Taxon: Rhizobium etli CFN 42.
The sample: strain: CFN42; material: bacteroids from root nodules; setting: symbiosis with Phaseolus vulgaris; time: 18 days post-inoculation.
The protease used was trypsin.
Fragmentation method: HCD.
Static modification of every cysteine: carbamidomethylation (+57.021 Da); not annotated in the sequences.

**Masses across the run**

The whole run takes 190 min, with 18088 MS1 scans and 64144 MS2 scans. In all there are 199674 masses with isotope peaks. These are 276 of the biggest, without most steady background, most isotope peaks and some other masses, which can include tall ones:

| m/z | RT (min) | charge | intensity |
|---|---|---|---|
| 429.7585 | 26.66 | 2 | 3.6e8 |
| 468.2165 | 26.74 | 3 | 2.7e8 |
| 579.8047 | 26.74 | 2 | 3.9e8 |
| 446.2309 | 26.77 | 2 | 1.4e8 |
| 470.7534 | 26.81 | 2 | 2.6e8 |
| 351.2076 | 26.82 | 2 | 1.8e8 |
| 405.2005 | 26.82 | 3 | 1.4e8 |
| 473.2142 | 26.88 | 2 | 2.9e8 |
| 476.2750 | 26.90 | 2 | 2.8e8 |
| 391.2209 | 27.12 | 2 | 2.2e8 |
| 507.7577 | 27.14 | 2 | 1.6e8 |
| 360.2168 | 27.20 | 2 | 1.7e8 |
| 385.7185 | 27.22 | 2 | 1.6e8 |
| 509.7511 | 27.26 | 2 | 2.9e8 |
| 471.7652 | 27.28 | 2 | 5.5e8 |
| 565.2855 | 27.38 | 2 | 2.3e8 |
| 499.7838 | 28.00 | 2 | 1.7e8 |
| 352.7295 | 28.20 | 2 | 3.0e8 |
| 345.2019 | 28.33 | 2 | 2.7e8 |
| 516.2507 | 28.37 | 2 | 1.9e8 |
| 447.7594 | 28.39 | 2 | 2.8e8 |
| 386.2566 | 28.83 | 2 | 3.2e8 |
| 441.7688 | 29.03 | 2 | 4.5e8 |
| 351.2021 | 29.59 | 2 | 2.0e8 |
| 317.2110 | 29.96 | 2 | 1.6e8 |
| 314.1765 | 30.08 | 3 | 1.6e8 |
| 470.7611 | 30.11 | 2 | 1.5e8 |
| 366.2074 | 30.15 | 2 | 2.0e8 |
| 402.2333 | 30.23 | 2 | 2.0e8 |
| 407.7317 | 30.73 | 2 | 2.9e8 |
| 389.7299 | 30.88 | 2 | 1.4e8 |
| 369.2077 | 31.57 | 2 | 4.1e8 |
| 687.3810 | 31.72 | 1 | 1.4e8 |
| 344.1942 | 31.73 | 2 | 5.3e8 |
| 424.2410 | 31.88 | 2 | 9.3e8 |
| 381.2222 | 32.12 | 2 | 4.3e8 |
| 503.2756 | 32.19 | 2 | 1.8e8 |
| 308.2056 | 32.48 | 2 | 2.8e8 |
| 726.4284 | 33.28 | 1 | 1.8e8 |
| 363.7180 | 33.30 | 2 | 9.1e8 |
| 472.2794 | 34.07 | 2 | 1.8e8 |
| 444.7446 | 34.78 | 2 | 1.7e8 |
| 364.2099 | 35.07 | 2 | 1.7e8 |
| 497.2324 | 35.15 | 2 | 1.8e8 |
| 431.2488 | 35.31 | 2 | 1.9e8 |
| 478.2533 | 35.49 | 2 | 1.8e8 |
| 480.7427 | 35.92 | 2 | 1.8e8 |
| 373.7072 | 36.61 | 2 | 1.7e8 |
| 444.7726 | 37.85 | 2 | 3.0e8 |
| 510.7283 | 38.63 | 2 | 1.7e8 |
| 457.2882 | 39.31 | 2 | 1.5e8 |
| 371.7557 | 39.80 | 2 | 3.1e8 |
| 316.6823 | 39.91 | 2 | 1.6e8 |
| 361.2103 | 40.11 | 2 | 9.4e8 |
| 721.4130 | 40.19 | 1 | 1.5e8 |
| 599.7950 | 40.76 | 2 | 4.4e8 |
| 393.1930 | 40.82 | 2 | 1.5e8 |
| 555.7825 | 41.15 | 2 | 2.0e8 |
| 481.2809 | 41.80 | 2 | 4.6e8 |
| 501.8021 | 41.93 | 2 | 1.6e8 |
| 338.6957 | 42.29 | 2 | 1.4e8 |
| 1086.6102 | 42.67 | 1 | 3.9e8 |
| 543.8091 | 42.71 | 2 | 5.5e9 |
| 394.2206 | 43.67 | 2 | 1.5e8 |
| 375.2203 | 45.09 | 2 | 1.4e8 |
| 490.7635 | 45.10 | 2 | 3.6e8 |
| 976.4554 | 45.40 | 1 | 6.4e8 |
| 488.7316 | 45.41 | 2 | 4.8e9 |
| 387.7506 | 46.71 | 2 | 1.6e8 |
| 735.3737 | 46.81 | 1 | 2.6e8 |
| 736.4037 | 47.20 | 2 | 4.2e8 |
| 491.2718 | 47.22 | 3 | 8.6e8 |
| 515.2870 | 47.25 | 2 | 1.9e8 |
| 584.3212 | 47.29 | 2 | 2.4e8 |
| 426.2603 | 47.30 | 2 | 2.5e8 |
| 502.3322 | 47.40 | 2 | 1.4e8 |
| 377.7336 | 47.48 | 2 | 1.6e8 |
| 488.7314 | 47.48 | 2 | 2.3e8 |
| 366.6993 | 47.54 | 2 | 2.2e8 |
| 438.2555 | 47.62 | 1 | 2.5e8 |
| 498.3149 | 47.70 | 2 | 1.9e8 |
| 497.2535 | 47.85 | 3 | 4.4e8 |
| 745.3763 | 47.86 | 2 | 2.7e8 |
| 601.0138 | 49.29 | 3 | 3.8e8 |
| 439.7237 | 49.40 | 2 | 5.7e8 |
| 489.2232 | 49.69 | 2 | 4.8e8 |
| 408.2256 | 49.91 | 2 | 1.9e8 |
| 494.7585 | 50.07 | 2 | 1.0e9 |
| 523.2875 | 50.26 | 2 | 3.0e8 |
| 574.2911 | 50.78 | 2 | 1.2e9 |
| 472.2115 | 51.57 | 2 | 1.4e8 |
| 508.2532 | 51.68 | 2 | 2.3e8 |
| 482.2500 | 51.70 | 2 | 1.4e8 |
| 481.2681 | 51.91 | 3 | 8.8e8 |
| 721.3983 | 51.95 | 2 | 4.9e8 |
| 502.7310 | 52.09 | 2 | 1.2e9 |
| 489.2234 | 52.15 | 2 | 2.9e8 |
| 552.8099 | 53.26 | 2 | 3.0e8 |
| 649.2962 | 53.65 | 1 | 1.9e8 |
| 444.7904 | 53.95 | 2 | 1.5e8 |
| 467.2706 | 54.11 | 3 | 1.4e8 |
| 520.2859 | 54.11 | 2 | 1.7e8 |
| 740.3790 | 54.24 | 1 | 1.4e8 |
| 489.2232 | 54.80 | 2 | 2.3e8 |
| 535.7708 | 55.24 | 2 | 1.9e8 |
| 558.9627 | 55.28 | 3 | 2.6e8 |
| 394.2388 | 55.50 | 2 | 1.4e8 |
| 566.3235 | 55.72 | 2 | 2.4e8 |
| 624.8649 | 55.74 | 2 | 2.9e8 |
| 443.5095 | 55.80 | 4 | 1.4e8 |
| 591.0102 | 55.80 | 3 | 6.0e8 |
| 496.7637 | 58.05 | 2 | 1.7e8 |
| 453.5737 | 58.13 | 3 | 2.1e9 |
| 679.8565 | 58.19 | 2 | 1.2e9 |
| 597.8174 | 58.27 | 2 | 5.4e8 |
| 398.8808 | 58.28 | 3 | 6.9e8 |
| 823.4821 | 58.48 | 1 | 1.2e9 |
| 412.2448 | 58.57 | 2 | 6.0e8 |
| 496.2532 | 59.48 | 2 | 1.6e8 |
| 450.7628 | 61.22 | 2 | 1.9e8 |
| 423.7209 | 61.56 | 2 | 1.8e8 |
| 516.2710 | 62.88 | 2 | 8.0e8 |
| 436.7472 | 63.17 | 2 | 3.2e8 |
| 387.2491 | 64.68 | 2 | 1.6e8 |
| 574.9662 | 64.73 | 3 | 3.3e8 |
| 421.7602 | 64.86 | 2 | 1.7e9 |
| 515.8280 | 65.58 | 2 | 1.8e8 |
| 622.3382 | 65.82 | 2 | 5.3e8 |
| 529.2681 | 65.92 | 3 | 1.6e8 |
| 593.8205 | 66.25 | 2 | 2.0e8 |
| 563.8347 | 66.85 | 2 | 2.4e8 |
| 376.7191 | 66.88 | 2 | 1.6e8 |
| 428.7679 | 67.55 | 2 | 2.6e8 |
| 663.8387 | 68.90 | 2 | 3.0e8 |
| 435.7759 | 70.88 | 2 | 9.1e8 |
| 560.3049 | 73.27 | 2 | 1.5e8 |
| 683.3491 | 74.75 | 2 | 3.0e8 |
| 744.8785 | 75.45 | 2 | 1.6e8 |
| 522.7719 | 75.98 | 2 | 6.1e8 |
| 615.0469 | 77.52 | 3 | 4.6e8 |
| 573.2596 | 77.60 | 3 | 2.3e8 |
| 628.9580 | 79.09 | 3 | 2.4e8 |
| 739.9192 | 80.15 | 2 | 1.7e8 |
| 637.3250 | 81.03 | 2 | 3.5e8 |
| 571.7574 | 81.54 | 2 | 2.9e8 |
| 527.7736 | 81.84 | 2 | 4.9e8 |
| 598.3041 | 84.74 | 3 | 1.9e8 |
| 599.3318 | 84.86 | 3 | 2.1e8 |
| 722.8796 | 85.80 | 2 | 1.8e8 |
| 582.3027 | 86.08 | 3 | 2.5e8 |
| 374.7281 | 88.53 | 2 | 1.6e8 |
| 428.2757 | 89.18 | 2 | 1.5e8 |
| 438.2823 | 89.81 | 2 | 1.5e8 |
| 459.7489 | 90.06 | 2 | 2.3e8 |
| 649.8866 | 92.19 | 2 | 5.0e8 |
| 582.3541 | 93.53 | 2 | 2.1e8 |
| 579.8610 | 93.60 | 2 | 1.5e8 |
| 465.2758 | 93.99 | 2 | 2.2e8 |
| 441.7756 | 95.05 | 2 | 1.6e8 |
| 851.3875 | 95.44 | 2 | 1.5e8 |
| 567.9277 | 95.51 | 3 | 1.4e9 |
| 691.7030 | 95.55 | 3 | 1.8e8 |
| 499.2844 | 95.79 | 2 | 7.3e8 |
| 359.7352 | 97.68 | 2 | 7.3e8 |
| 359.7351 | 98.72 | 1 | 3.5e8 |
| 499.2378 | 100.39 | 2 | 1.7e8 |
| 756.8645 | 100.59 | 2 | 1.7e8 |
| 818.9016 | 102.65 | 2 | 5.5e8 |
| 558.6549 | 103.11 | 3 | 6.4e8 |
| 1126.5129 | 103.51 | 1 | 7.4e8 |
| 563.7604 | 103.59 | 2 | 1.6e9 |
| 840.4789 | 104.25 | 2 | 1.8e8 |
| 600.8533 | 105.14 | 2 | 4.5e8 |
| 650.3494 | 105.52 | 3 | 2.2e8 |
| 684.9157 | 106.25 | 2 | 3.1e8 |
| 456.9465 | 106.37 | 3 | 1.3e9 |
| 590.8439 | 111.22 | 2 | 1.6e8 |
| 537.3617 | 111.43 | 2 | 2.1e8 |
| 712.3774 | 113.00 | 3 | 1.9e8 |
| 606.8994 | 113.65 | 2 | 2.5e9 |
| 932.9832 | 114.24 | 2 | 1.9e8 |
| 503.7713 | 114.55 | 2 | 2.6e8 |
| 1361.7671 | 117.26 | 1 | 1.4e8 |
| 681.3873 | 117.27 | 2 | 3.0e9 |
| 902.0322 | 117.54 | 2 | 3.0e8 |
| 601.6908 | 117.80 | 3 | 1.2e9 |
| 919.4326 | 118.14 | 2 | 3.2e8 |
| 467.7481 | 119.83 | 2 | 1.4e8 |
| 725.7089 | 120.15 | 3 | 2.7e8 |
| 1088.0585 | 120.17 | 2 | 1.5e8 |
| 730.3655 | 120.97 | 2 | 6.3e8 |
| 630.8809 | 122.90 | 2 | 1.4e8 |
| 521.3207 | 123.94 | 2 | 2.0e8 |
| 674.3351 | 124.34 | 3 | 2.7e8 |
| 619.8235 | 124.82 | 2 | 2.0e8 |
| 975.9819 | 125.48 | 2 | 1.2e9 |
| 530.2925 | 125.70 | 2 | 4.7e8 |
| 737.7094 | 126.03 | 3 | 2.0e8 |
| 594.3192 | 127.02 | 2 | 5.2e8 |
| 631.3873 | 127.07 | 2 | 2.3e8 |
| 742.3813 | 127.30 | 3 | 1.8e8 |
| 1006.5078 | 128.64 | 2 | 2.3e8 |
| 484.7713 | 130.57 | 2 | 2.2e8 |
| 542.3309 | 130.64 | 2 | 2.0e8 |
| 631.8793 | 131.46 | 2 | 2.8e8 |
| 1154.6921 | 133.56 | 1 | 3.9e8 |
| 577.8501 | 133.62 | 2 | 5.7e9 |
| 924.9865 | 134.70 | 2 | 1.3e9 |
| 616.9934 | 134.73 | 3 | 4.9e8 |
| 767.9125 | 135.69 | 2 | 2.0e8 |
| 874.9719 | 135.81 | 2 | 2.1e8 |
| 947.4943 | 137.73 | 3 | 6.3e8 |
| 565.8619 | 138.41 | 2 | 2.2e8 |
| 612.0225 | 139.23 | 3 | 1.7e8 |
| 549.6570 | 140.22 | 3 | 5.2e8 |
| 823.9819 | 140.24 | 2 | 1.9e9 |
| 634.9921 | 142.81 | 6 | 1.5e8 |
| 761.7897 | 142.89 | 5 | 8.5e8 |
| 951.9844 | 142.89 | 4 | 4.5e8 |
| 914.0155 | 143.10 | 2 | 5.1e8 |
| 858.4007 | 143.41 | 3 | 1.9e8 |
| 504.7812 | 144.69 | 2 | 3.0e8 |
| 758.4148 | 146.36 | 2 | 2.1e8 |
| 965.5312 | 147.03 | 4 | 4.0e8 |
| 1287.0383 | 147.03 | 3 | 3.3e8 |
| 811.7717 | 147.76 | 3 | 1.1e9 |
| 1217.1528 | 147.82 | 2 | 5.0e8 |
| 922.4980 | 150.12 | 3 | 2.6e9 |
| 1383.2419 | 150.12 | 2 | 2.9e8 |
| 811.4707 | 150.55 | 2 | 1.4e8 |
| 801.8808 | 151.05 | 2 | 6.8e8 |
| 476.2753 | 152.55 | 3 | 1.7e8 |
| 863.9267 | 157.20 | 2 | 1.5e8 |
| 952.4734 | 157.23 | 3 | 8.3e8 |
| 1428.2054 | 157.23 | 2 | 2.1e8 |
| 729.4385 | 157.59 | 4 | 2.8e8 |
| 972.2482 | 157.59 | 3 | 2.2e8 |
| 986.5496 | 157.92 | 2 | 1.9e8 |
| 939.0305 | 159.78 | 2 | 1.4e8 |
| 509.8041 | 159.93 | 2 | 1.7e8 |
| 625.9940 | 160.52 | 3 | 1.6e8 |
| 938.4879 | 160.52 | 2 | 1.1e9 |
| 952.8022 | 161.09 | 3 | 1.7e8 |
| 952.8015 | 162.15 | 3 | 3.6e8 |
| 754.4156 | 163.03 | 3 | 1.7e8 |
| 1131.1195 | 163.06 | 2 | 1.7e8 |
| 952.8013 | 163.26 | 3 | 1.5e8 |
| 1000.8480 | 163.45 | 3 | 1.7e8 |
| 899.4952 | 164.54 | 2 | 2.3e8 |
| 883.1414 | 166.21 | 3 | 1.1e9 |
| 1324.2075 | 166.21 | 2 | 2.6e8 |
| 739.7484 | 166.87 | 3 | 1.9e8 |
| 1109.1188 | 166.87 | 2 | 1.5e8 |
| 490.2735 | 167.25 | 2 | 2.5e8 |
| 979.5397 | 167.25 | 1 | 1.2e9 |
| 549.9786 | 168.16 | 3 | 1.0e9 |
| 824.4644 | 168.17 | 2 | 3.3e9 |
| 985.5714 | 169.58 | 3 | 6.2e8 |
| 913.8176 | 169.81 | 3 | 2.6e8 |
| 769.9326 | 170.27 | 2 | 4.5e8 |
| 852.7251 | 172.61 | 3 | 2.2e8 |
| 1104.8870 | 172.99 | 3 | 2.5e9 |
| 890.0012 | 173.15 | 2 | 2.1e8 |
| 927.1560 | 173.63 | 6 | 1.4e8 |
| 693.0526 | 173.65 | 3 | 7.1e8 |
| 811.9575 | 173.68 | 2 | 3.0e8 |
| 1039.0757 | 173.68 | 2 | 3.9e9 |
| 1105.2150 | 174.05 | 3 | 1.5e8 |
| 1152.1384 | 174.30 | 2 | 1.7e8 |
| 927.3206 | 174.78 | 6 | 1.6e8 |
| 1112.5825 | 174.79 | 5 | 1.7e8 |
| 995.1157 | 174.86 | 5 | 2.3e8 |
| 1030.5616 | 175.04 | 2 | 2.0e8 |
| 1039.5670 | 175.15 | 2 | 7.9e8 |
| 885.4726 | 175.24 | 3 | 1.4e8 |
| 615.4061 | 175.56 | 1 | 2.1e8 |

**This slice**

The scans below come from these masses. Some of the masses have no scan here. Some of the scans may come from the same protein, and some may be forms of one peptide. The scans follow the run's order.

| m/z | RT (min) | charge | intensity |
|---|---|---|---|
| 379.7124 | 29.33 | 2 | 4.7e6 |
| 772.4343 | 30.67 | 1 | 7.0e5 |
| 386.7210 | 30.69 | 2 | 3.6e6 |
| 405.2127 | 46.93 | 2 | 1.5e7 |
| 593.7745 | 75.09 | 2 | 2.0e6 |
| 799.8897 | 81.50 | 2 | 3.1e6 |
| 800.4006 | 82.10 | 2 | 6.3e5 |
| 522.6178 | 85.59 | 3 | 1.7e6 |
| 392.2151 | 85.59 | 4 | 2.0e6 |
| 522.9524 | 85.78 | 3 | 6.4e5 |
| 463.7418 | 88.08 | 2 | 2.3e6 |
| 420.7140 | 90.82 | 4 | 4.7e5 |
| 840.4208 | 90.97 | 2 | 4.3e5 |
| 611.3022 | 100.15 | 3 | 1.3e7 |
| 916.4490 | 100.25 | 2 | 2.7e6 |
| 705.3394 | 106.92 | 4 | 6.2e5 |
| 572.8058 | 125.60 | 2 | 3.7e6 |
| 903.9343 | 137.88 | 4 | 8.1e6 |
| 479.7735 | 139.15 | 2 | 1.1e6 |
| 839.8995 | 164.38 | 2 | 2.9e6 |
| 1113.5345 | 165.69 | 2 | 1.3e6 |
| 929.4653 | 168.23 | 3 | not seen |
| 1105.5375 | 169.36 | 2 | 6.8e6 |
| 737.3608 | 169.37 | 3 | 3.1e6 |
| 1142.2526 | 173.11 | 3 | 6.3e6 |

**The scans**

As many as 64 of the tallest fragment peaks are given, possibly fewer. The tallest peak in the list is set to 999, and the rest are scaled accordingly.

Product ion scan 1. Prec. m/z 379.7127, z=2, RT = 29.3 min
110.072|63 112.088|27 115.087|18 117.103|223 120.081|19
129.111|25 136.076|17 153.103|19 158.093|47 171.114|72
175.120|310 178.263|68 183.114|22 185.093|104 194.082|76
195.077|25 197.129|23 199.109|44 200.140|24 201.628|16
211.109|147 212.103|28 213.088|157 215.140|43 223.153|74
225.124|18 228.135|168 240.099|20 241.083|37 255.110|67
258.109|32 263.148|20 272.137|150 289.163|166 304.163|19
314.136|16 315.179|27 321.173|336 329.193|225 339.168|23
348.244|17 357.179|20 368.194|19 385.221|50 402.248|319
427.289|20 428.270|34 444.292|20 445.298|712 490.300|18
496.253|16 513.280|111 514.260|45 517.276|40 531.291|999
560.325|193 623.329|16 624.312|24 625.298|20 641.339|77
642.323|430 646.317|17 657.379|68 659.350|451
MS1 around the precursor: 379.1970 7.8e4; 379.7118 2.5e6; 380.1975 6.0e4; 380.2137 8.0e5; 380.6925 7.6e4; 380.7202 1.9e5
Plausible peptides:
1) IGGEQVR (prob. 0.45)
2) AGIDLNR (prob. 0.20)
3) another sequence or form (prob. 0.35)
Assigned peaks for the leading candidate: 112.088 -> immonium R-NH3, 153.103 -> b2-H2O, 158.093 -> y1-NH3, 171.114 -> b2, 175.120 -> y1, 200.140 -> a3, 228.135 -> b3, 339.168 -> b4-H2O, 357.179 -> b4, 385.221 -> y3-NH3, 402.248 -> y3, 513.280 -> y4-H2O, 514.260 -> y4-NH3, 531.291 -> y4

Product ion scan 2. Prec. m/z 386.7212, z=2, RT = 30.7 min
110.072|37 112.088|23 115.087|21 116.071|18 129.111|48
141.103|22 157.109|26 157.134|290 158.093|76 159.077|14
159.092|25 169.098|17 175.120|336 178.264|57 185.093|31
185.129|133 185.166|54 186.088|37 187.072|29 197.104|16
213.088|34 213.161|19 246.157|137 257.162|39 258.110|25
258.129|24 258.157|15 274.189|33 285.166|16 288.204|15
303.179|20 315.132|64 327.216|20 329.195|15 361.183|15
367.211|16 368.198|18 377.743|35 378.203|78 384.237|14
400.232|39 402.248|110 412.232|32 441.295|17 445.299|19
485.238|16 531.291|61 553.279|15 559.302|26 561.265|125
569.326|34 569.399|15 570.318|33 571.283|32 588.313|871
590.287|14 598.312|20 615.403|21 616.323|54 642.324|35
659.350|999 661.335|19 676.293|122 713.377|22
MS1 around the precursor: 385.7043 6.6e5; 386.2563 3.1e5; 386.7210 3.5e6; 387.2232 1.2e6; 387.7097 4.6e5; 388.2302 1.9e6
Plausible peptides:
1) IAGEQVR (prob. 0.98)
Assigned peaks: 112.088 -> immonium R-NH3, 157.109 -> y1-H2O, 157.134 -> a2, 158.093 -> y1-NH3, 159.077 -> internal-GE-CO, 175.120 -> y1, 185.129 -> b2, 187.072 -> internal-GE, 257.162 -> y2-NH3, 258.110 -> internal-EQ, 274.189 -> y2, 315.132 -> internal-GEQ, 384.237 -> y3-H2O, 402.248 -> y3, 531.291 -> y4, 571.283 -> y5-NH3, 588.313 -> y5, 642.324 -> y6-NH3, 659.350 -> y6

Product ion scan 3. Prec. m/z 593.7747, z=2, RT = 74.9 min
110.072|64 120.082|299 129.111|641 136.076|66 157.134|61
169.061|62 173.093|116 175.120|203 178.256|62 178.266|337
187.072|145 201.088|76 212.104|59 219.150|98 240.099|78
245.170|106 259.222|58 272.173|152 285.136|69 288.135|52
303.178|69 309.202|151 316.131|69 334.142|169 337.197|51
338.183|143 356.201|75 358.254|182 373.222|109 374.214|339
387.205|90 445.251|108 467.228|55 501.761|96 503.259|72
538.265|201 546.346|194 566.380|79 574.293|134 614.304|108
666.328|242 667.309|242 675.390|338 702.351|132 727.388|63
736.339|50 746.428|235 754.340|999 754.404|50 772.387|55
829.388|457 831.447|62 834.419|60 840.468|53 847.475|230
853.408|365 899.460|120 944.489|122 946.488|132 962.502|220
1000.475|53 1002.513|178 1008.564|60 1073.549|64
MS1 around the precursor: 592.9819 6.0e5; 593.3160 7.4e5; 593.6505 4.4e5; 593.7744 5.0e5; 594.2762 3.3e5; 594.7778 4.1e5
Plausible peptides:
1) EGFVSEAEYR (prob. 0.99)
Assigned peaks: 120.082 -> immonium F, 136.076 -> immonium Y, 169.061 -> b2-H2O, 175.120 -> y1, 187.072 -> b2, 316.131 -> b3-H2O, 334.142 -> b3, 338.183 -> y2, 467.228 -> y3, 538.265 -> y4, 667.309 -> y5, 754.340 -> y6, 853.408 -> y7, 1000.475 -> y8

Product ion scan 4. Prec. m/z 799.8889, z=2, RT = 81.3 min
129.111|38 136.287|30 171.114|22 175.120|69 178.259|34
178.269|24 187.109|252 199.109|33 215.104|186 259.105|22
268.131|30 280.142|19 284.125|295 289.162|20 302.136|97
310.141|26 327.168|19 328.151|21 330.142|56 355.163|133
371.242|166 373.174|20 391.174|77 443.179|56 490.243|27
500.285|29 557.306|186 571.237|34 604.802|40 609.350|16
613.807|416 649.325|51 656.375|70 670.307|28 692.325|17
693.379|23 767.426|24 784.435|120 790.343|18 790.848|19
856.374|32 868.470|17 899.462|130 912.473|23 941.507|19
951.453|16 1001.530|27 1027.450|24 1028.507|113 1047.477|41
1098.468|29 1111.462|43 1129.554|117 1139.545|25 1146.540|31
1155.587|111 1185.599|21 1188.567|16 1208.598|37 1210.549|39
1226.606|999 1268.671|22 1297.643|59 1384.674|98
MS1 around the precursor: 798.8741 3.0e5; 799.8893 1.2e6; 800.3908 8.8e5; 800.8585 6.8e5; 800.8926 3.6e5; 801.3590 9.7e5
Plausible peptides:
1) DVSAPTEDQVGEPVR (prob. 0.99)
Assigned peaks: 171.114 -> internal-PT-CO, 175.120 -> y1, 187.109 -> a2, 199.109 -> internal-PT, 215.104 -> b2, 284.125 -> b3-H2O, 302.136 -> b3, 310.141 -> internal-PTE-H2O, 328.151 -> internal-PTE, 355.163 -> b4-H2O, 371.242 -> y3, 373.174 -> b4, 443.179 -> internal-PTED, 500.285 -> y4, 557.306 -> y5, 571.237 -> internal-PTEDQ, 604.802 -> y11-H2O++, 613.807 -> y11++, 649.325 -> y12++, 656.375 -> y6, 670.307 -> internal-PTEDQV, 784.435 -> y7, 899.462 -> y8, 1028.507 -> y9, 1129.554 -> y10, 1208.598 -> y11-H2O, 1226.606 -> y11, 1297.643 -> y12, 1384.674 -> y13

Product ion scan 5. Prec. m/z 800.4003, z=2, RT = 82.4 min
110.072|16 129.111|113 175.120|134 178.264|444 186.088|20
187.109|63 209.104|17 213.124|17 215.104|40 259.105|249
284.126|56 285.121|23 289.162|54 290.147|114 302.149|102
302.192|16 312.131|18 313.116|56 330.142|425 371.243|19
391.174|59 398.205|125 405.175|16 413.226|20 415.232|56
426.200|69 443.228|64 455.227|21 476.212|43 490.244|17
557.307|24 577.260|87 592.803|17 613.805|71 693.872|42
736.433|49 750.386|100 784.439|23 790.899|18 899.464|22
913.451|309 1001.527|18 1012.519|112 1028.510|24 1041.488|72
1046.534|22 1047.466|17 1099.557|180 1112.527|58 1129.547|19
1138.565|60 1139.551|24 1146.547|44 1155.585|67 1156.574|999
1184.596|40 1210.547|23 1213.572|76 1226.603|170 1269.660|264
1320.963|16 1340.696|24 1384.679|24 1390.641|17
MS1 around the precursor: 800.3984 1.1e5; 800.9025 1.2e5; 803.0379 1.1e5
Plausible peptides:
1) DVSAPTEDQVGEPVR via the M+1 peak (prob. 0.90)
Assigned peaks: 175.120 -> y1, 187.109 -> a2, 215.104 -> b2, 284.126 -> b3-H2O, 371.243 -> y3, 557.307 -> y5, 613.805 -> y11++, 784.439 -> y7, 899.464 -> y8, 1028.510 -> y9, 1112.527 -> y10-NH3, 1129.547 -> y10, 1226.603 -> y11, 1384.679 -> y13

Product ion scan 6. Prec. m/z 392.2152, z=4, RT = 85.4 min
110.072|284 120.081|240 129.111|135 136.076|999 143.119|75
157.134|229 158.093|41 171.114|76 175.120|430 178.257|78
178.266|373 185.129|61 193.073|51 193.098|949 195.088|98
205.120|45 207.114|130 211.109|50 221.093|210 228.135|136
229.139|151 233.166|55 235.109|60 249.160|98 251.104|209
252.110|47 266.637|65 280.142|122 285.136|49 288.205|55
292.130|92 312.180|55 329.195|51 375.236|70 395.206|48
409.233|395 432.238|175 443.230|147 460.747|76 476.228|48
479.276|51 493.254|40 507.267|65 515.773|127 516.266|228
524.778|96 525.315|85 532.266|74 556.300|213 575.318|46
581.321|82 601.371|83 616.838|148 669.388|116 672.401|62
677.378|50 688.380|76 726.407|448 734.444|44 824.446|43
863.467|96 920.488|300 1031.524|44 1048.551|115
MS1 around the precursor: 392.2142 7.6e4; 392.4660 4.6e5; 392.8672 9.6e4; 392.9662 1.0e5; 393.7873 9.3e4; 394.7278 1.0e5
Plausible peptides:
1) IGYAIQGHGLFPHR (prob. 0.99)
Assigned peaks: 110.072 -> immonium H, 120.081 -> immonium F, 136.076 -> immonium Y, 143.119 -> a2, 157.134 -> internal-AI-CO, 158.093 -> y1-NH3, 171.114 -> b2, 175.120 -> y1, 185.129 -> internal-AI, 193.098 -> internal-GY-CO, 195.088 -> internal-GH, 205.120 -> y3++, 207.114 -> internal-YA-CO, 221.093 -> internal-GY, 235.109 -> internal-YA, 252.110 -> internal-GHG, 292.130 -> internal-GYA, 312.180 -> y2, 409.233 -> y3, 432.238 -> y7++, 460.747 -> y8++, 516.266 -> y9-NH3++, 524.778 -> y9++, 556.300 -> y4, 581.321 -> y10++, 616.838 -> y11++, 669.388 -> y5, 726.407 -> y6, 863.467 -> y7, 920.488 -> y8, 1031.524 -> y9-NH3, 1048.551 -> y9

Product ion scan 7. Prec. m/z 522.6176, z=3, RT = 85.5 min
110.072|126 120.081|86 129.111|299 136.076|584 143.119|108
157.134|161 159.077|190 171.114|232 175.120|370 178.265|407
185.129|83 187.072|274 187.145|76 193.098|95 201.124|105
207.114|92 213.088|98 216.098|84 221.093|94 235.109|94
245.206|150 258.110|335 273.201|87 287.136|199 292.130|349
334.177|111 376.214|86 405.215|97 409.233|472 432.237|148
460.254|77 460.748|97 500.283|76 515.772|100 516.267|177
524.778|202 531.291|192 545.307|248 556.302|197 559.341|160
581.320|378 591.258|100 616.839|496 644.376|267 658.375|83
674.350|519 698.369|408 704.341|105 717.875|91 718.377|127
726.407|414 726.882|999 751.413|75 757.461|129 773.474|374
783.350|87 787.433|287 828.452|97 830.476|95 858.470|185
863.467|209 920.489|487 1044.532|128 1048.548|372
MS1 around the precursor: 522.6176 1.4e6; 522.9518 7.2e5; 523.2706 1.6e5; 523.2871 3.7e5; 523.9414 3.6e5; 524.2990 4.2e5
The same neutral mass as scan 6, at another charge and at about the same time. Shared peaks include that scan's y7, y7++, y8, y8++, y9, y9++, y10++ and y11++.
Plausible peptides:
1) IGYAIQGHGLFPHR (prob. 0.99)
Assigned peaks: 110.072 -> immonium H, 120.081 -> immonium F, 136.076 -> immonium Y, 143.119 -> a2, 157.134 -> internal-AI-CO, 171.114 -> b2, 175.120 -> y1, 185.129 -> internal-AI, 193.098 -> internal-GY-CO, 207.114 -> internal-YA-CO, 221.093 -> internal-GY, 235.109 -> internal-YA, 292.130 -> internal-GYA, 334.177 -> b3, 405.215 -> b4, 409.233 -> y3, 432.237 -> y7++, 460.748 -> y8++, 516.267 -> y9-NH3++, 524.778 -> y9++, 556.302 -> y4, 581.320 -> y10++, 616.839 -> y11++, 698.369 -> y12++, 726.407 -> y6, 726.882 -> y13++, 863.467 -> y7, 920.489 -> y8, 1048.548 -> y9

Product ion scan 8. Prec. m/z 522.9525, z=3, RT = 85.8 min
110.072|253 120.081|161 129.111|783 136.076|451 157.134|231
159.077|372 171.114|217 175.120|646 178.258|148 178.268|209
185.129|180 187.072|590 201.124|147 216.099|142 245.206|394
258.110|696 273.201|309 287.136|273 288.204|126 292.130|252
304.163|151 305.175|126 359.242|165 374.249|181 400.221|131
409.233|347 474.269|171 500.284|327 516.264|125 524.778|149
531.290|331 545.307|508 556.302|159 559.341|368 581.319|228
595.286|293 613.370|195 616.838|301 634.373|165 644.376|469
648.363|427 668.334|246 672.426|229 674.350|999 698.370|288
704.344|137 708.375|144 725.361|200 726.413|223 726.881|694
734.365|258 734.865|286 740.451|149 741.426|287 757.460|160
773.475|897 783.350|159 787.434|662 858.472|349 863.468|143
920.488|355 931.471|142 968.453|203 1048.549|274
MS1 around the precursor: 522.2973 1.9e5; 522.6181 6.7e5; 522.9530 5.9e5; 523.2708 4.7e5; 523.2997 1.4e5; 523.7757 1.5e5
Plausible peptides:
1) IGYAIQGHGLFPHR via the M+1 peak (prob. 0.99)
Assigned peaks: 110.072 -> immonium H, 120.081 -> immonium F, 136.076 -> immonium Y, 171.114 -> b2, 175.120 -> y1, 292.130 -> internal-GYA, 409.233 -> y3, 500.284 -> b5-H2O, 516.264 -> y9-NH3++, 524.778 -> y9++, 556.302 -> y4, 581.319 -> y10++, 616.838 -> y11++, 698.370 -> y12++, 726.413 -> y6, 726.881 -> y13++, 863.468 -> y7, 920.488 -> y8, 1048.549 -> y9

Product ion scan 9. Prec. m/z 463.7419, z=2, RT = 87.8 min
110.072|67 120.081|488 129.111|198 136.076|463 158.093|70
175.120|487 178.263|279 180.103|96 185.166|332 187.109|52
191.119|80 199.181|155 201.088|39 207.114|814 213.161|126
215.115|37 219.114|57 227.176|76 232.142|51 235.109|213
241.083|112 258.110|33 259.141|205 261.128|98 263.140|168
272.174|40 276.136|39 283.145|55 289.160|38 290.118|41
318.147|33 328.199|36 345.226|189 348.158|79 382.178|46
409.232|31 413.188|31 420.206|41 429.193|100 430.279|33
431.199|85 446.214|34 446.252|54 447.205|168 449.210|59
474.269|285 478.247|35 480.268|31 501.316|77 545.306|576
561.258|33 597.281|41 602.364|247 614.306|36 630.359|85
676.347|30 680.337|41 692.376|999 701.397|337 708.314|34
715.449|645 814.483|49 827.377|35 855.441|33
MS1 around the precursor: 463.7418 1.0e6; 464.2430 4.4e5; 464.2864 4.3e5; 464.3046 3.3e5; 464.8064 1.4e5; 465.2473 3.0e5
Plausible peptides:
1) AYFAELGR (prob. 0.99)
Assigned peaks: 120.081 -> immonium F, 136.076 -> immonium Y, 158.093 -> y1-NH3, 175.120 -> y1, 191.119 -> internal-FA-CO, 201.088 -> internal-AE, 207.114 -> a2, 215.115 -> y2-NH3, 219.114 -> internal-FA, 232.142 -> y2, 235.109 -> b2, 328.199 -> y3-NH3, 345.226 -> y3, 348.158 -> internal-FAE, 382.178 -> b3, 474.269 -> y4, 545.306 -> y5, 692.376 -> y6, 855.441 -> y7

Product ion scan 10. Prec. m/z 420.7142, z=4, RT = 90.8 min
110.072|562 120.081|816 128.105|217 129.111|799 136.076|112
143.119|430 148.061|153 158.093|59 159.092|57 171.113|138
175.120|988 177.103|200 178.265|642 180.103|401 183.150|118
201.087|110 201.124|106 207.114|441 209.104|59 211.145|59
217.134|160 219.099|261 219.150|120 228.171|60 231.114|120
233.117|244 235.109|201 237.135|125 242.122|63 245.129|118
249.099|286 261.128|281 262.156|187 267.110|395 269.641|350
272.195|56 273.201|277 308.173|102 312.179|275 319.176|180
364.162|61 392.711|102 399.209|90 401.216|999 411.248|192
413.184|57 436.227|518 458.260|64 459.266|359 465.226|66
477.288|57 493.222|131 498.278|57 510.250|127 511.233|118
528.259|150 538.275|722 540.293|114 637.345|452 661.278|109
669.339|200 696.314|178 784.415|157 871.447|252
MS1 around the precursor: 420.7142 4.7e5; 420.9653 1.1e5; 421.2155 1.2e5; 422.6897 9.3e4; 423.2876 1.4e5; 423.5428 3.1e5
Plausible peptides:
1) EHPFQGLSFVHPER (prob. 0.99)
Assigned peaks: 110.072 -> immonium H, 120.081 -> immonium F, 143.119 -> internal-GL-CO, 158.093 -> y1-NH3, 171.113 -> internal-GL, 175.120 -> y1, 201.124 -> internal-LS, 207.114 -> internal-SF-CO, 217.134 -> internal-PF-CO, 235.109 -> internal-SF, 237.135 -> internal-VH, 245.129 -> internal-PF, 249.099 -> b2-H2O, 261.128 -> y4-NH3++, 267.110 -> b2, 269.641 -> y4++, 319.176 -> y5++, 364.162 -> b3, 392.711 -> y6++, 401.216 -> y3, 436.227 -> y7++, 493.222 -> b4-H2O, 510.250 -> internal-HPFQ, 511.233 -> b4, 538.275 -> y4, 637.345 -> y5, 696.314 -> b6, 784.415 -> y6, 871.447 -> y7

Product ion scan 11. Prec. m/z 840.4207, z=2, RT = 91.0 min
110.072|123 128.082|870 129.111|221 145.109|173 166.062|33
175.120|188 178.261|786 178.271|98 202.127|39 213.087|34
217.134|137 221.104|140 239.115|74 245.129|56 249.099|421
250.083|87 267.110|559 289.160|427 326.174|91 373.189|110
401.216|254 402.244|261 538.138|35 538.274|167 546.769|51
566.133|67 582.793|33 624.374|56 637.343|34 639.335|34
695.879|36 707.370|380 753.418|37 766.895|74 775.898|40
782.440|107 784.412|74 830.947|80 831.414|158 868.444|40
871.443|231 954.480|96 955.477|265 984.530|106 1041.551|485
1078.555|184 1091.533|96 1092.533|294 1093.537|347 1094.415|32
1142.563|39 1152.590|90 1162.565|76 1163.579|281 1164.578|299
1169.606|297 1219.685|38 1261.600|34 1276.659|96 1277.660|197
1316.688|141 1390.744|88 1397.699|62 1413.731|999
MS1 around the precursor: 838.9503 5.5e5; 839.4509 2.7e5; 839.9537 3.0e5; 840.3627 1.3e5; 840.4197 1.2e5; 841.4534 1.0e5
Same neutral mass as scan 10, at another charge and at about the same time. Recurring here: that scan's b2, y1, y3, y4, y5, y6 and y7.
Plausible peptides:
1) EHPFQGLSFVHPER (prob. 0.99)
Assigned peaks: 110.072 -> immonium H, 175.120 -> y1, 217.134 -> internal-PF-CO, 239.115 -> a2, 245.129 -> internal-PF, 249.099 -> b2-H2O, 267.110 -> b2, 373.189 -> internal-PFQ, 401.216 -> y3, 538.274 -> y4, 637.343 -> y5, 707.370 -> y12++, 766.895 -> y13-H2O++, 775.898 -> y13++, 784.412 -> y6, 831.414 -> parent-H2O++, 871.443 -> y7, 984.530 -> y8, 1041.551 -> y9, 1142.563 -> b10, 1152.590 -> y10-NH3, 1169.606 -> y10, 1316.688 -> y11, 1413.731 -> y12

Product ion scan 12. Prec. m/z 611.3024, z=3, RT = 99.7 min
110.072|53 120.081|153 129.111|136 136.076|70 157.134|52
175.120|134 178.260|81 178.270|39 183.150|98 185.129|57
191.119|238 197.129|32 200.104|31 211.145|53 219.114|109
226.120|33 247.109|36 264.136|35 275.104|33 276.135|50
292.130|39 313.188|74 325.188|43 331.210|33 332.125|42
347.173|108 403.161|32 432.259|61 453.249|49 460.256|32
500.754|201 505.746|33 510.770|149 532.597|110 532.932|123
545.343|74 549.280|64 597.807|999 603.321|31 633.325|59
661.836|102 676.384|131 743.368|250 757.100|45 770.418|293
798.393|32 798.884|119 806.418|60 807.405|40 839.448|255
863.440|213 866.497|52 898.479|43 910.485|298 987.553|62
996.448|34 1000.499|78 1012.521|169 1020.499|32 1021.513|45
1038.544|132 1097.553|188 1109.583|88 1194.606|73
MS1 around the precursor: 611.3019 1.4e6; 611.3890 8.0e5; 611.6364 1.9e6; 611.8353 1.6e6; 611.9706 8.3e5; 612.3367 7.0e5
Plausible peptides:
1) AFQYGAPPHGGAAFGIDR (prob. 0.99)
Assigned peaks: 110.072 -> immonium H, 120.081 -> immonium F, 136.076 -> immonium Y, 175.120 -> y1, 191.119 -> a2, 200.104 -> internal-GAA, 219.114 -> b2, 226.120 -> internal-GAP, 264.136 -> internal-QY-CO, 276.135 -> internal-FQ, 292.130 -> internal-QY, 347.173 -> b3, 460.256 -> y4, 500.754 -> y10++, 549.280 -> y11++, 597.807 -> y12++, 633.325 -> y13++, 661.836 -> y14++, 743.368 -> y15++, 798.393 -> y16-H2O++, 798.884 -> y16-NH3++, 806.418 -> y8, 807.405 -> y16++, 863.440 -> y9, 1000.499 -> y10, 1097.553 -> y11, 1194.606 -> y12

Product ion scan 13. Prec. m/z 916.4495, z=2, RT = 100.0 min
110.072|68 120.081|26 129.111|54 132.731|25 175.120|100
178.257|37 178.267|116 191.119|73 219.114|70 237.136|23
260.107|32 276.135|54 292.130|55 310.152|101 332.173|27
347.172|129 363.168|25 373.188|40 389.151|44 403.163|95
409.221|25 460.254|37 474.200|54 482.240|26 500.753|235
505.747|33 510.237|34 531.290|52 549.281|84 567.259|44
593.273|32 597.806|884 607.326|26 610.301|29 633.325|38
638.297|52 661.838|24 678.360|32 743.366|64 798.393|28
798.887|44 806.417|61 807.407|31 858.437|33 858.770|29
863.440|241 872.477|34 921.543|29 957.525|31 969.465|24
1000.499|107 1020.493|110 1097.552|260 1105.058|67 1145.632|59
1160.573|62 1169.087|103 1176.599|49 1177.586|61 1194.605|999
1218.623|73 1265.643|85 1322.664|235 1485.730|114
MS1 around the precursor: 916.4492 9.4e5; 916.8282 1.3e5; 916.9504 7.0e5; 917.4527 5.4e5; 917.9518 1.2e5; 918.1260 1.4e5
The same neutral mass as scan 12, in a different charge state and at about the same time. The peaks in common include scan 12's y10++, y11, y11++, y12, y12++, y13++, y14++ and y15++.
Plausible peptides:
1) AFQYGAPPHGGAAFGIDR (prob. 0.99)
Assigned peaks: 110.072 -> immonium H, 120.081 -> immonium F, 175.120 -> y1, 191.119 -> a2, 219.114 -> b2, 276.135 -> internal-FQ, 292.130 -> internal-QY, 332.173 -> internal-PPH, 347.172 -> b3, 460.254 -> y4, 482.240 -> a4, 500.753 -> y10++, 510.237 -> b4, 549.281 -> y11++, 567.259 -> b5, 597.806 -> y12++, 607.326 -> y5, 610.301 -> a6, 633.325 -> y13++, 638.297 -> b6, 661.838 -> y14++, 678.360 -> y6, 743.366 -> y15++, 798.393 -> y16-H2O++, 798.887 -> y16-NH3++, 806.417 -> y8, 863.440 -> y9, 969.465 -> b9, 1000.499 -> y10, 1097.552 -> y11, 1176.599 -> y12-H2O, 1177.586 -> y12-NH3, 1194.605 -> y12, 1265.643 -> y13, 1322.664 -> y14, 1485.730 -> y15

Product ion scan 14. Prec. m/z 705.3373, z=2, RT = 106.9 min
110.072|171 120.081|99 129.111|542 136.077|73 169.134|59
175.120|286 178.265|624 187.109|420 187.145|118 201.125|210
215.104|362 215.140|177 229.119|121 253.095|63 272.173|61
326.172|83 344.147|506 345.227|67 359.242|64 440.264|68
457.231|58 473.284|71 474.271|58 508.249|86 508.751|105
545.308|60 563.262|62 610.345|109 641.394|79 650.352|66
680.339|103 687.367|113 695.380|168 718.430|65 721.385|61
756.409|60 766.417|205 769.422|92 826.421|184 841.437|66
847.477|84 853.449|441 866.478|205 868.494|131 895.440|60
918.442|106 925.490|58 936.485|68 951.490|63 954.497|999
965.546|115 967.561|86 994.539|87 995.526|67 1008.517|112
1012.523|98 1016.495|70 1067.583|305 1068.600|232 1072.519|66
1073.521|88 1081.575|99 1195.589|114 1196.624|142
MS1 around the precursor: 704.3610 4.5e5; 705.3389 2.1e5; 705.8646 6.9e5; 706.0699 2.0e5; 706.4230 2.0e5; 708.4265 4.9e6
Plausible peptides: no reliable match

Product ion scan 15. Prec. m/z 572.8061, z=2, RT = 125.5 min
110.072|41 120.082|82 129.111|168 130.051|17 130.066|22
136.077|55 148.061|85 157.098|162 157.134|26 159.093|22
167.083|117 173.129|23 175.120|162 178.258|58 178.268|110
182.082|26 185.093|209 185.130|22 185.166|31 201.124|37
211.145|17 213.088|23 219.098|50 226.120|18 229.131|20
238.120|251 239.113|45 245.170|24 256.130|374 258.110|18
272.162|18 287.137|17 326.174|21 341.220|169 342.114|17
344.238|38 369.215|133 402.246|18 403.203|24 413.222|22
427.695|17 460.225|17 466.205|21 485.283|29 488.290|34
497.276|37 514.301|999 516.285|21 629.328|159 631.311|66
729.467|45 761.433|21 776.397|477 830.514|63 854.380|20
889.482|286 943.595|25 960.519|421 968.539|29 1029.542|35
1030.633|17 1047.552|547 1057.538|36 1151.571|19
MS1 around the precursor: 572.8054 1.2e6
Plausible peptides:
1) PSALFDPLER (prob. 0.99)
Assigned peaks: 120.082 -> immonium F, 157.098 -> a2, 157.134 -> internal-AL-CO, 167.083 -> b2-H2O, 175.120 -> y1, 185.093 -> b2, 185.130 -> internal-AL, 211.145 -> internal-PL, 213.088 -> internal-DP, 238.120 -> b3-H2O, 256.130 -> b3, 272.162 -> internal-SAL, 287.137 -> y2-NH3, 326.174 -> internal-DPL, 341.220 -> a4, 369.215 -> b4, 488.290 -> a5, 497.276 -> y4-NH3, 514.301 -> y4, 516.285 -> b5, 629.328 -> y5, 631.311 -> b6, 776.397 -> y6, 889.482 -> y7, 960.519 -> y8, 1029.542 -> y9-H2O, 1047.552 -> y9

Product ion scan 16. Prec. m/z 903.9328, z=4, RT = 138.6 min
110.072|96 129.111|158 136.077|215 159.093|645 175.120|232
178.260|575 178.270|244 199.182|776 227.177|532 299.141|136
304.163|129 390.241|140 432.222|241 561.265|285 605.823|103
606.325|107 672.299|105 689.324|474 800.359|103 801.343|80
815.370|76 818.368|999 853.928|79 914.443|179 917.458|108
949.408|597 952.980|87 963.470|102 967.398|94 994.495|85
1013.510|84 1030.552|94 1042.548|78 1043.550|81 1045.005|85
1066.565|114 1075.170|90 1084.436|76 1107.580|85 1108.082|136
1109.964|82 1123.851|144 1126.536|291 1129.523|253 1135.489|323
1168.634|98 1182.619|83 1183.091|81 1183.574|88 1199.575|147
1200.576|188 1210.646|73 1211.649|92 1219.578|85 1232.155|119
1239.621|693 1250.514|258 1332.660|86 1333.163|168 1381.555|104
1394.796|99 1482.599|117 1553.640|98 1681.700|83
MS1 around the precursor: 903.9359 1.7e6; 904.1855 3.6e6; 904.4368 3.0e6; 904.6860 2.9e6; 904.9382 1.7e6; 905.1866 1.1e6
Plausible peptides: none found

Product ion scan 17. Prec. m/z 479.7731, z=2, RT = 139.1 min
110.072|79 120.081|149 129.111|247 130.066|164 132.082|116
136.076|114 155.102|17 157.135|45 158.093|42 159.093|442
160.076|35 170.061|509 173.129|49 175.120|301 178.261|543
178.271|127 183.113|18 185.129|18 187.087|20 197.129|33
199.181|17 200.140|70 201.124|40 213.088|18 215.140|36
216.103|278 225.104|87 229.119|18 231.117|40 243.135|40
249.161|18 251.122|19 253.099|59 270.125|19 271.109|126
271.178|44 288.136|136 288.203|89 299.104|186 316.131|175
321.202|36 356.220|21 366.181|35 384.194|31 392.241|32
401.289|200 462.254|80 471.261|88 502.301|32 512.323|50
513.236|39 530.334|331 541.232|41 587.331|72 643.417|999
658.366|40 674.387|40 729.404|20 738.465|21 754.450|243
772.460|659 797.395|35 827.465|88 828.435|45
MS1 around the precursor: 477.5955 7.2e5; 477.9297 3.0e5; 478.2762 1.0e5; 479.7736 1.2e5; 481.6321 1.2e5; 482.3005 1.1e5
Plausible peptides:
1) WELEILR (prob. 0.99)
Assigned peaks: 158.093 -> y1-NH3, 159.093 -> immonium W, 175.120 -> y1, 215.140 -> internal-EL-CO, 243.135 -> internal-EL, 271.178 -> y2-NH3, 288.136 -> a2, 288.203 -> y2, 316.131 -> b2, 356.220 -> internal-LEI, 401.289 -> y3, 471.261 -> parent-NH3++, 512.323 -> y4-H2O, 530.334 -> y4, 643.417 -> y5, 754.450 -> y6-H2O, 772.460 -> y6

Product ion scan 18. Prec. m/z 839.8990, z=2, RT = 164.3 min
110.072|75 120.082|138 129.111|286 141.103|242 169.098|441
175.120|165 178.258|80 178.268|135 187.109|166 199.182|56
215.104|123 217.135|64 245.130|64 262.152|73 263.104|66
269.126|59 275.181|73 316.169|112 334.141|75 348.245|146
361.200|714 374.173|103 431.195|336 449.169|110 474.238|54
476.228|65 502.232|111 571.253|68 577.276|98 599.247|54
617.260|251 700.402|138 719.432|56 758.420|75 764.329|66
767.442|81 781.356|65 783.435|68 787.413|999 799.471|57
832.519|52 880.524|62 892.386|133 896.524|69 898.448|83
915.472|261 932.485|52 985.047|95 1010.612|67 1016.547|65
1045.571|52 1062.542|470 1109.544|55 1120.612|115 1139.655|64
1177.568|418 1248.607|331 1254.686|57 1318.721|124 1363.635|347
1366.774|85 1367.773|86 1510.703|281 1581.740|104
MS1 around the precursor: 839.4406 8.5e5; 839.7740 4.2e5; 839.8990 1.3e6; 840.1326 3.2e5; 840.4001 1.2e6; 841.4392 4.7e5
Plausible peptides:
1) PAFDADFQPLTDWR (prob. 0.99)
Assigned peaks: 120.082 -> immonium F, 141.103 -> a2, 169.098 -> b2, 175.120 -> y1, 263.104 -> internal-FD, 316.169 -> b3, 334.141 -> internal-AFD, 361.200 -> y2, 431.195 -> b4, 449.169 -> internal-FDAD, 474.238 -> a5, 476.228 -> y3, 502.232 -> b5, 577.276 -> y4, 599.247 -> b6-H2O, 617.260 -> b6, 764.329 -> b7, 787.413 -> y6, 892.386 -> b8, 898.448 -> y7-NH3, 915.472 -> y7, 1062.542 -> y8, 1177.568 -> y9, 1248.607 -> y10, 1363.635 -> y11, 1510.703 -> y12, 1581.740 -> y13

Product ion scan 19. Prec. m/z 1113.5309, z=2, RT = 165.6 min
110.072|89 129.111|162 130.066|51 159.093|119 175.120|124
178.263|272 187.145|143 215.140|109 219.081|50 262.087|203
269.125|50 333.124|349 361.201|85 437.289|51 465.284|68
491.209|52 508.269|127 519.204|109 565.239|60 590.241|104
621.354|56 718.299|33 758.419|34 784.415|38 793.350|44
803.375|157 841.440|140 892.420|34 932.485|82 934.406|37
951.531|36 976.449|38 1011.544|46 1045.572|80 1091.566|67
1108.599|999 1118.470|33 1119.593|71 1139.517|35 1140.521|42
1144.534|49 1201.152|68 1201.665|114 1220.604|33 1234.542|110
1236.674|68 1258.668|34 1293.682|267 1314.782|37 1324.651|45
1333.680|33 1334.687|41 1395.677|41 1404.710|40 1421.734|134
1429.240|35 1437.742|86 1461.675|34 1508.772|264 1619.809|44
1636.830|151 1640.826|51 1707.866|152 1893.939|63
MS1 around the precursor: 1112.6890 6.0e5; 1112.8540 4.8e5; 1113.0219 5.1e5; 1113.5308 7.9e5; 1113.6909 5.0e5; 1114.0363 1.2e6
Plausible peptides:
1) M[+15.9949]NAWAQSQGQPGLGYIFWR (prob. 0.99)
Assigned peaks: 159.093 -> immonium W, 175.120 -> y1, 262.087 -> b2, 269.125 -> b3-CH4SO, 333.124 -> b3, 361.201 -> y2, 491.209 -> a4, 508.269 -> y3, 519.204 -> b4, 590.241 -> b5, 621.354 -> y4, 718.299 -> b6, 784.415 -> y5, 841.440 -> y6, 1011.544 -> y8, 1091.566 -> y9-NH3, 1108.599 -> y9, 1118.470 -> b10, 1293.682 -> y11, 1404.710 -> y12-NH3, 1421.734 -> y12, 1508.772 -> y13, 1619.809 -> y14-NH3, 1636.830 -> y14, 1707.866 -> y15, 1893.939 -> y16

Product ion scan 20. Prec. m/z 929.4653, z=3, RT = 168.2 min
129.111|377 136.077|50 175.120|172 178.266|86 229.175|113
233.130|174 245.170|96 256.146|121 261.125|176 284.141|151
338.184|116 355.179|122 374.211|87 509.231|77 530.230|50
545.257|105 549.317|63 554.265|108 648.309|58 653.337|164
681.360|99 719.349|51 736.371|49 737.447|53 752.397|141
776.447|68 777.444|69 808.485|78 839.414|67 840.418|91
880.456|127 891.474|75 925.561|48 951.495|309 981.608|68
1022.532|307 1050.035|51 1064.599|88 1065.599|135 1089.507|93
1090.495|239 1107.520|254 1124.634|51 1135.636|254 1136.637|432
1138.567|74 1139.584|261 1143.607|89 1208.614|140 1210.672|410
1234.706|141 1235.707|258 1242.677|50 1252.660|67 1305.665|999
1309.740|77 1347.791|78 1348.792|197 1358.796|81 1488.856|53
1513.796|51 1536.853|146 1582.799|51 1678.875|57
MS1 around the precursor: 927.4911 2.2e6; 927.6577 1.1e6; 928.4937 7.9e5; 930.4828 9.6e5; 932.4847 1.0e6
Plausible peptides: unassigned

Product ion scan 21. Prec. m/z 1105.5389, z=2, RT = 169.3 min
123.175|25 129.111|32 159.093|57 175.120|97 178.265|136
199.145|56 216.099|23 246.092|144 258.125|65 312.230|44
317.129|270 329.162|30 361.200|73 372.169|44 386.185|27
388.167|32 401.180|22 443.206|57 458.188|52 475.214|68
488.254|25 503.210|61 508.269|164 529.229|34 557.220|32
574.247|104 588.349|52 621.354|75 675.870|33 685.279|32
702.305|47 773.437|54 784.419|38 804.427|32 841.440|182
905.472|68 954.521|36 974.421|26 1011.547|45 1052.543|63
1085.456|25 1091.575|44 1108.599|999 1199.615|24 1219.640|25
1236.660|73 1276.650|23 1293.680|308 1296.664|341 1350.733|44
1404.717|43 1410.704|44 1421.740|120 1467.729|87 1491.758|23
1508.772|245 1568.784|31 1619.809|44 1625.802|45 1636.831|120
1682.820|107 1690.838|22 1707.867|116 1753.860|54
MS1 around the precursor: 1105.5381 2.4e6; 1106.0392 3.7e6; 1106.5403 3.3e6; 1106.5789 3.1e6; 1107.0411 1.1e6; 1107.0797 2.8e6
Relative to scan 19, this peptide measures about 15.98 Da lighter. Recurring here: that scan's y6, y8, y9, y11, y12, y13, y14 and y15. Shifted by that mass: scan 19's b4 to 503.210, b5 to 574.247, b6 to 702.305.
Plausible peptides:
1) MNAWAQSQGQPGLGYIFWR (prob. 0.99)
Assigned peaks: 159.093 -> immonium W, 175.120 -> y1, 216.099 -> internal-QS, 246.092 -> b2, 258.125 -> internal-AW, 317.129 -> b3, 329.162 -> internal-AWA, 361.200 -> y2, 372.169 -> internal-NAW, 386.185 -> internal-WAQ, 401.180 -> internal-QSQG, 443.206 -> internal-NAWA, 475.214 -> a4, 488.254 -> internal-PGLGY, 503.210 -> b4, 508.269 -> y3, 557.220 -> b5-NH3, 574.247 -> b5, 621.354 -> y4, 685.279 -> b6-NH3, 702.305 -> b6, 784.419 -> y5, 841.440 -> y6, 954.521 -> y7, 974.421 -> b9, 1011.547 -> y8, 1085.456 -> b10-NH3, 1091.575 -> y9-NH3, 1108.599 -> y9, 1219.640 -> y10-NH3, 1236.660 -> y10, 1276.650 -> y11-NH3, 1293.680 -> y11, 1404.717 -> y12-NH3, 1421.740 -> y12, 1491.758 -> y13-NH3, 1508.772 -> y13, 1619.809 -> y14-NH3, 1636.831 -> y14, 1690.838 -> y15-NH3, 1707.867 -> y15

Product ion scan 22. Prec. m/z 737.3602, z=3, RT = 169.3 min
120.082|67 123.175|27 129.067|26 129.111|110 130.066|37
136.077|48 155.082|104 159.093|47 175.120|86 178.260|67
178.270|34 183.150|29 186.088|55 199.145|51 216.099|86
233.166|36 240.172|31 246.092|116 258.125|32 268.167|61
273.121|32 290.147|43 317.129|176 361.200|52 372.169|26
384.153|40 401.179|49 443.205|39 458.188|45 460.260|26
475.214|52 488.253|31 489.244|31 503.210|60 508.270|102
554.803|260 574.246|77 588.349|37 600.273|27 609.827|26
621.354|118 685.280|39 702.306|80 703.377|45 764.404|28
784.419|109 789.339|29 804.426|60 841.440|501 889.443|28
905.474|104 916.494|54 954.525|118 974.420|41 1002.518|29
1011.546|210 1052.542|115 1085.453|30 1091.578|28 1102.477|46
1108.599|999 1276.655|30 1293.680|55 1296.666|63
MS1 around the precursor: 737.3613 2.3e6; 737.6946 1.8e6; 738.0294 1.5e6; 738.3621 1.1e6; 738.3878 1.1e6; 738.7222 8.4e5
Same neutral mass as scan 21, in a different charge state and at about the same time. The peaks in common include scan 21's y3, y4, y5, y6, y7, y8, y9 and y11.
Plausible peptides:
1) MNAWAQSQGQPGLGYIFWR (prob. 0.99)
Assigned peaks: 120.082 -> immonium F, 136.077 -> immonium Y, 155.082 -> internal-PG, 159.093 -> immonium W, 175.120 -> y1, 186.088 -> internal-NA, 216.099 -> internal-QS, 246.092 -> b2, 258.125 -> internal-AW, 268.167 -> internal-PGL, 273.121 -> internal-SQG, 317.129 -> b3, 361.200 -> y2, 372.169 -> internal-NAW, 401.179 -> internal-QSQG, 443.205 -> internal-NAWA, 475.214 -> a4, 488.253 -> internal-PGLGY, 503.210 -> b4, 508.270 -> y3, 554.803 -> y9++, 574.246 -> b5, 621.354 -> y4, 685.280 -> b6-NH3, 702.306 -> b6, 784.419 -> y5, 789.339 -> b7, 841.440 -> y6, 954.525 -> y7, 974.420 -> b9, 1011.546 -> y8, 1085.453 -> b10-NH3, 1091.578 -> y9-NH3, 1102.477 -> b10, 1108.599 -> y9, 1276.655 -> y11-NH3, 1293.680 -> y11
Another precursor seems to contribute: VVIFAGGTGNPFFTTDSAAALR/3 at m/z 738.05, with 199.145 -> b2, 588.349 -> y6, 703.377 -> y7, 804.426 -> y8, 905.474 -> y9, 916.494 -> b10, 1052.542 -> y10, 1296.666 -> y12

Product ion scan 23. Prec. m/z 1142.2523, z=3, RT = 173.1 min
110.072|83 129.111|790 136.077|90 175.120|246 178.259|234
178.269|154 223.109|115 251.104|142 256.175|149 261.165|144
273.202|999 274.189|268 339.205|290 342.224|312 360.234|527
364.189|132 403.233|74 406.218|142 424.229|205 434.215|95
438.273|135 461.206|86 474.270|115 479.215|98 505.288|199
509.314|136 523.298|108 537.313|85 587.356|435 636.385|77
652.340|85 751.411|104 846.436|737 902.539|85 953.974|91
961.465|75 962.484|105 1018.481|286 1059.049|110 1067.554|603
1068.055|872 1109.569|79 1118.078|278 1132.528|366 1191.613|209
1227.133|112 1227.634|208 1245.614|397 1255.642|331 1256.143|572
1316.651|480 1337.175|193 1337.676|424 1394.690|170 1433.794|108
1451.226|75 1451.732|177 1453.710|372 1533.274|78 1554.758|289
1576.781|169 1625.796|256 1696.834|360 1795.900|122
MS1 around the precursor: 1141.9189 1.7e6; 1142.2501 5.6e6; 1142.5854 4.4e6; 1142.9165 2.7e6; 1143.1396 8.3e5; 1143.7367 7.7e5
Plausible peptides: unassigned

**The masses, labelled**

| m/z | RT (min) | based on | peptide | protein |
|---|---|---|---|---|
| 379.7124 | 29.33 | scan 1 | IGGEQVR (only a guess) | a variant or close relative of xdhA, if the peptide is right |
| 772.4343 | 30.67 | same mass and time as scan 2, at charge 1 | IAGEQVR | xdhA |
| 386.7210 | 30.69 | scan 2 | IAGEQVR | xdhA |
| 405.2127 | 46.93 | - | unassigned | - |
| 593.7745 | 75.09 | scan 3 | EGFVSEAEYR | Uncharacterized protein (Q2JZ44) |
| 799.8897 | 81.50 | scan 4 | DVSAPTEDQVGEPVR | Uncharacterized protein (Q2JZ44) |
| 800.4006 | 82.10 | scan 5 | DVSAPTEDQVGEPVR via the M+1 peak | Uncharacterized protein (Q2JZ44) |
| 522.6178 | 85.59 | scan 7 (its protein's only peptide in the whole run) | IGYAIQGHGLFPHR | Probable proline/glycine betaine ABC transporter, ATP-binding protein (Q2KCY2) (rests on one peptide) |
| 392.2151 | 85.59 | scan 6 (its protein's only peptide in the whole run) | IGYAIQGHGLFPHR | Probable proline/glycine betaine ABC transporter, ATP-binding protein (Q2KCY2) (rests on one peptide) |
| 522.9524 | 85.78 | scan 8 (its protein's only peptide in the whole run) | IGYAIQGHGLFPHR via the M+1 peak | Probable proline/glycine betaine ABC transporter, ATP-binding protein (Q2KCY2) (rests on one peptide) |
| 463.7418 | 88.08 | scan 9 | AYFAELGR | Uncharacterized protein (Q2JZ44) |
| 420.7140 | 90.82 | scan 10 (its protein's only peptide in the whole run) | EHPFQGLSFVHPER | gfa (rests on one peptide) |
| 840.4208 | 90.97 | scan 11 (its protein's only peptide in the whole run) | EHPFQGLSFVHPER | gfa (rests on one peptide) |
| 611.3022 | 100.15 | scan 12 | AFQYGAPPHGGAAFGIDR | aspS |
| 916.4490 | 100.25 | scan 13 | AFQYGAPPHGGAAFGIDR | aspS |
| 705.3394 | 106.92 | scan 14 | unassigned | - |
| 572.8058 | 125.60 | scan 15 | PSALFDPLER | xdhA |
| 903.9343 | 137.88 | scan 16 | unassigned | - |
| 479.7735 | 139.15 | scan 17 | WELEILR | Uncharacterized protein (Q2JZ44) |
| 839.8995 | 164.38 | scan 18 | PAFDADFQPLTDWR | xdhA |
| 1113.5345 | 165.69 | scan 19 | M[+15.9949]NAWAQSQGQPGLGYIFWR | aspS |
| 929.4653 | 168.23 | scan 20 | unassigned | - |
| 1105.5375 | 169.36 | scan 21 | MNAWAQSQGQPGLGYIFWR | aspS |
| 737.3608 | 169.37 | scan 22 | MNAWAQSQGQPGLGYIFWR | aspS |
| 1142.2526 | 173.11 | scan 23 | unassigned | - |

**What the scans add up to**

- Scans 2, 15 and 18: 3 peptides of Xanthine dehydrogenase protein (xdhA, Q2K5J6). These scans cover residues 165-174, 291-297 and 440-453 of its 488 residues. Scan 1 may belong here too.
- Scans 3, 4, 5, 9 and 17: 4 peptides of Uncharacterized protein (RHE_PF00252, Q2JZ44). These scans cover residues 37-69 and 85-91 of its 169 residues.
- Scans 12, 13, 19, 21 and 22: 2 peptides of Aspartate--tRNA(Asp/Asn) ligase (aspS, Q2KA36). These scans cover residues 349-367 and 532-549 of its 602 residues.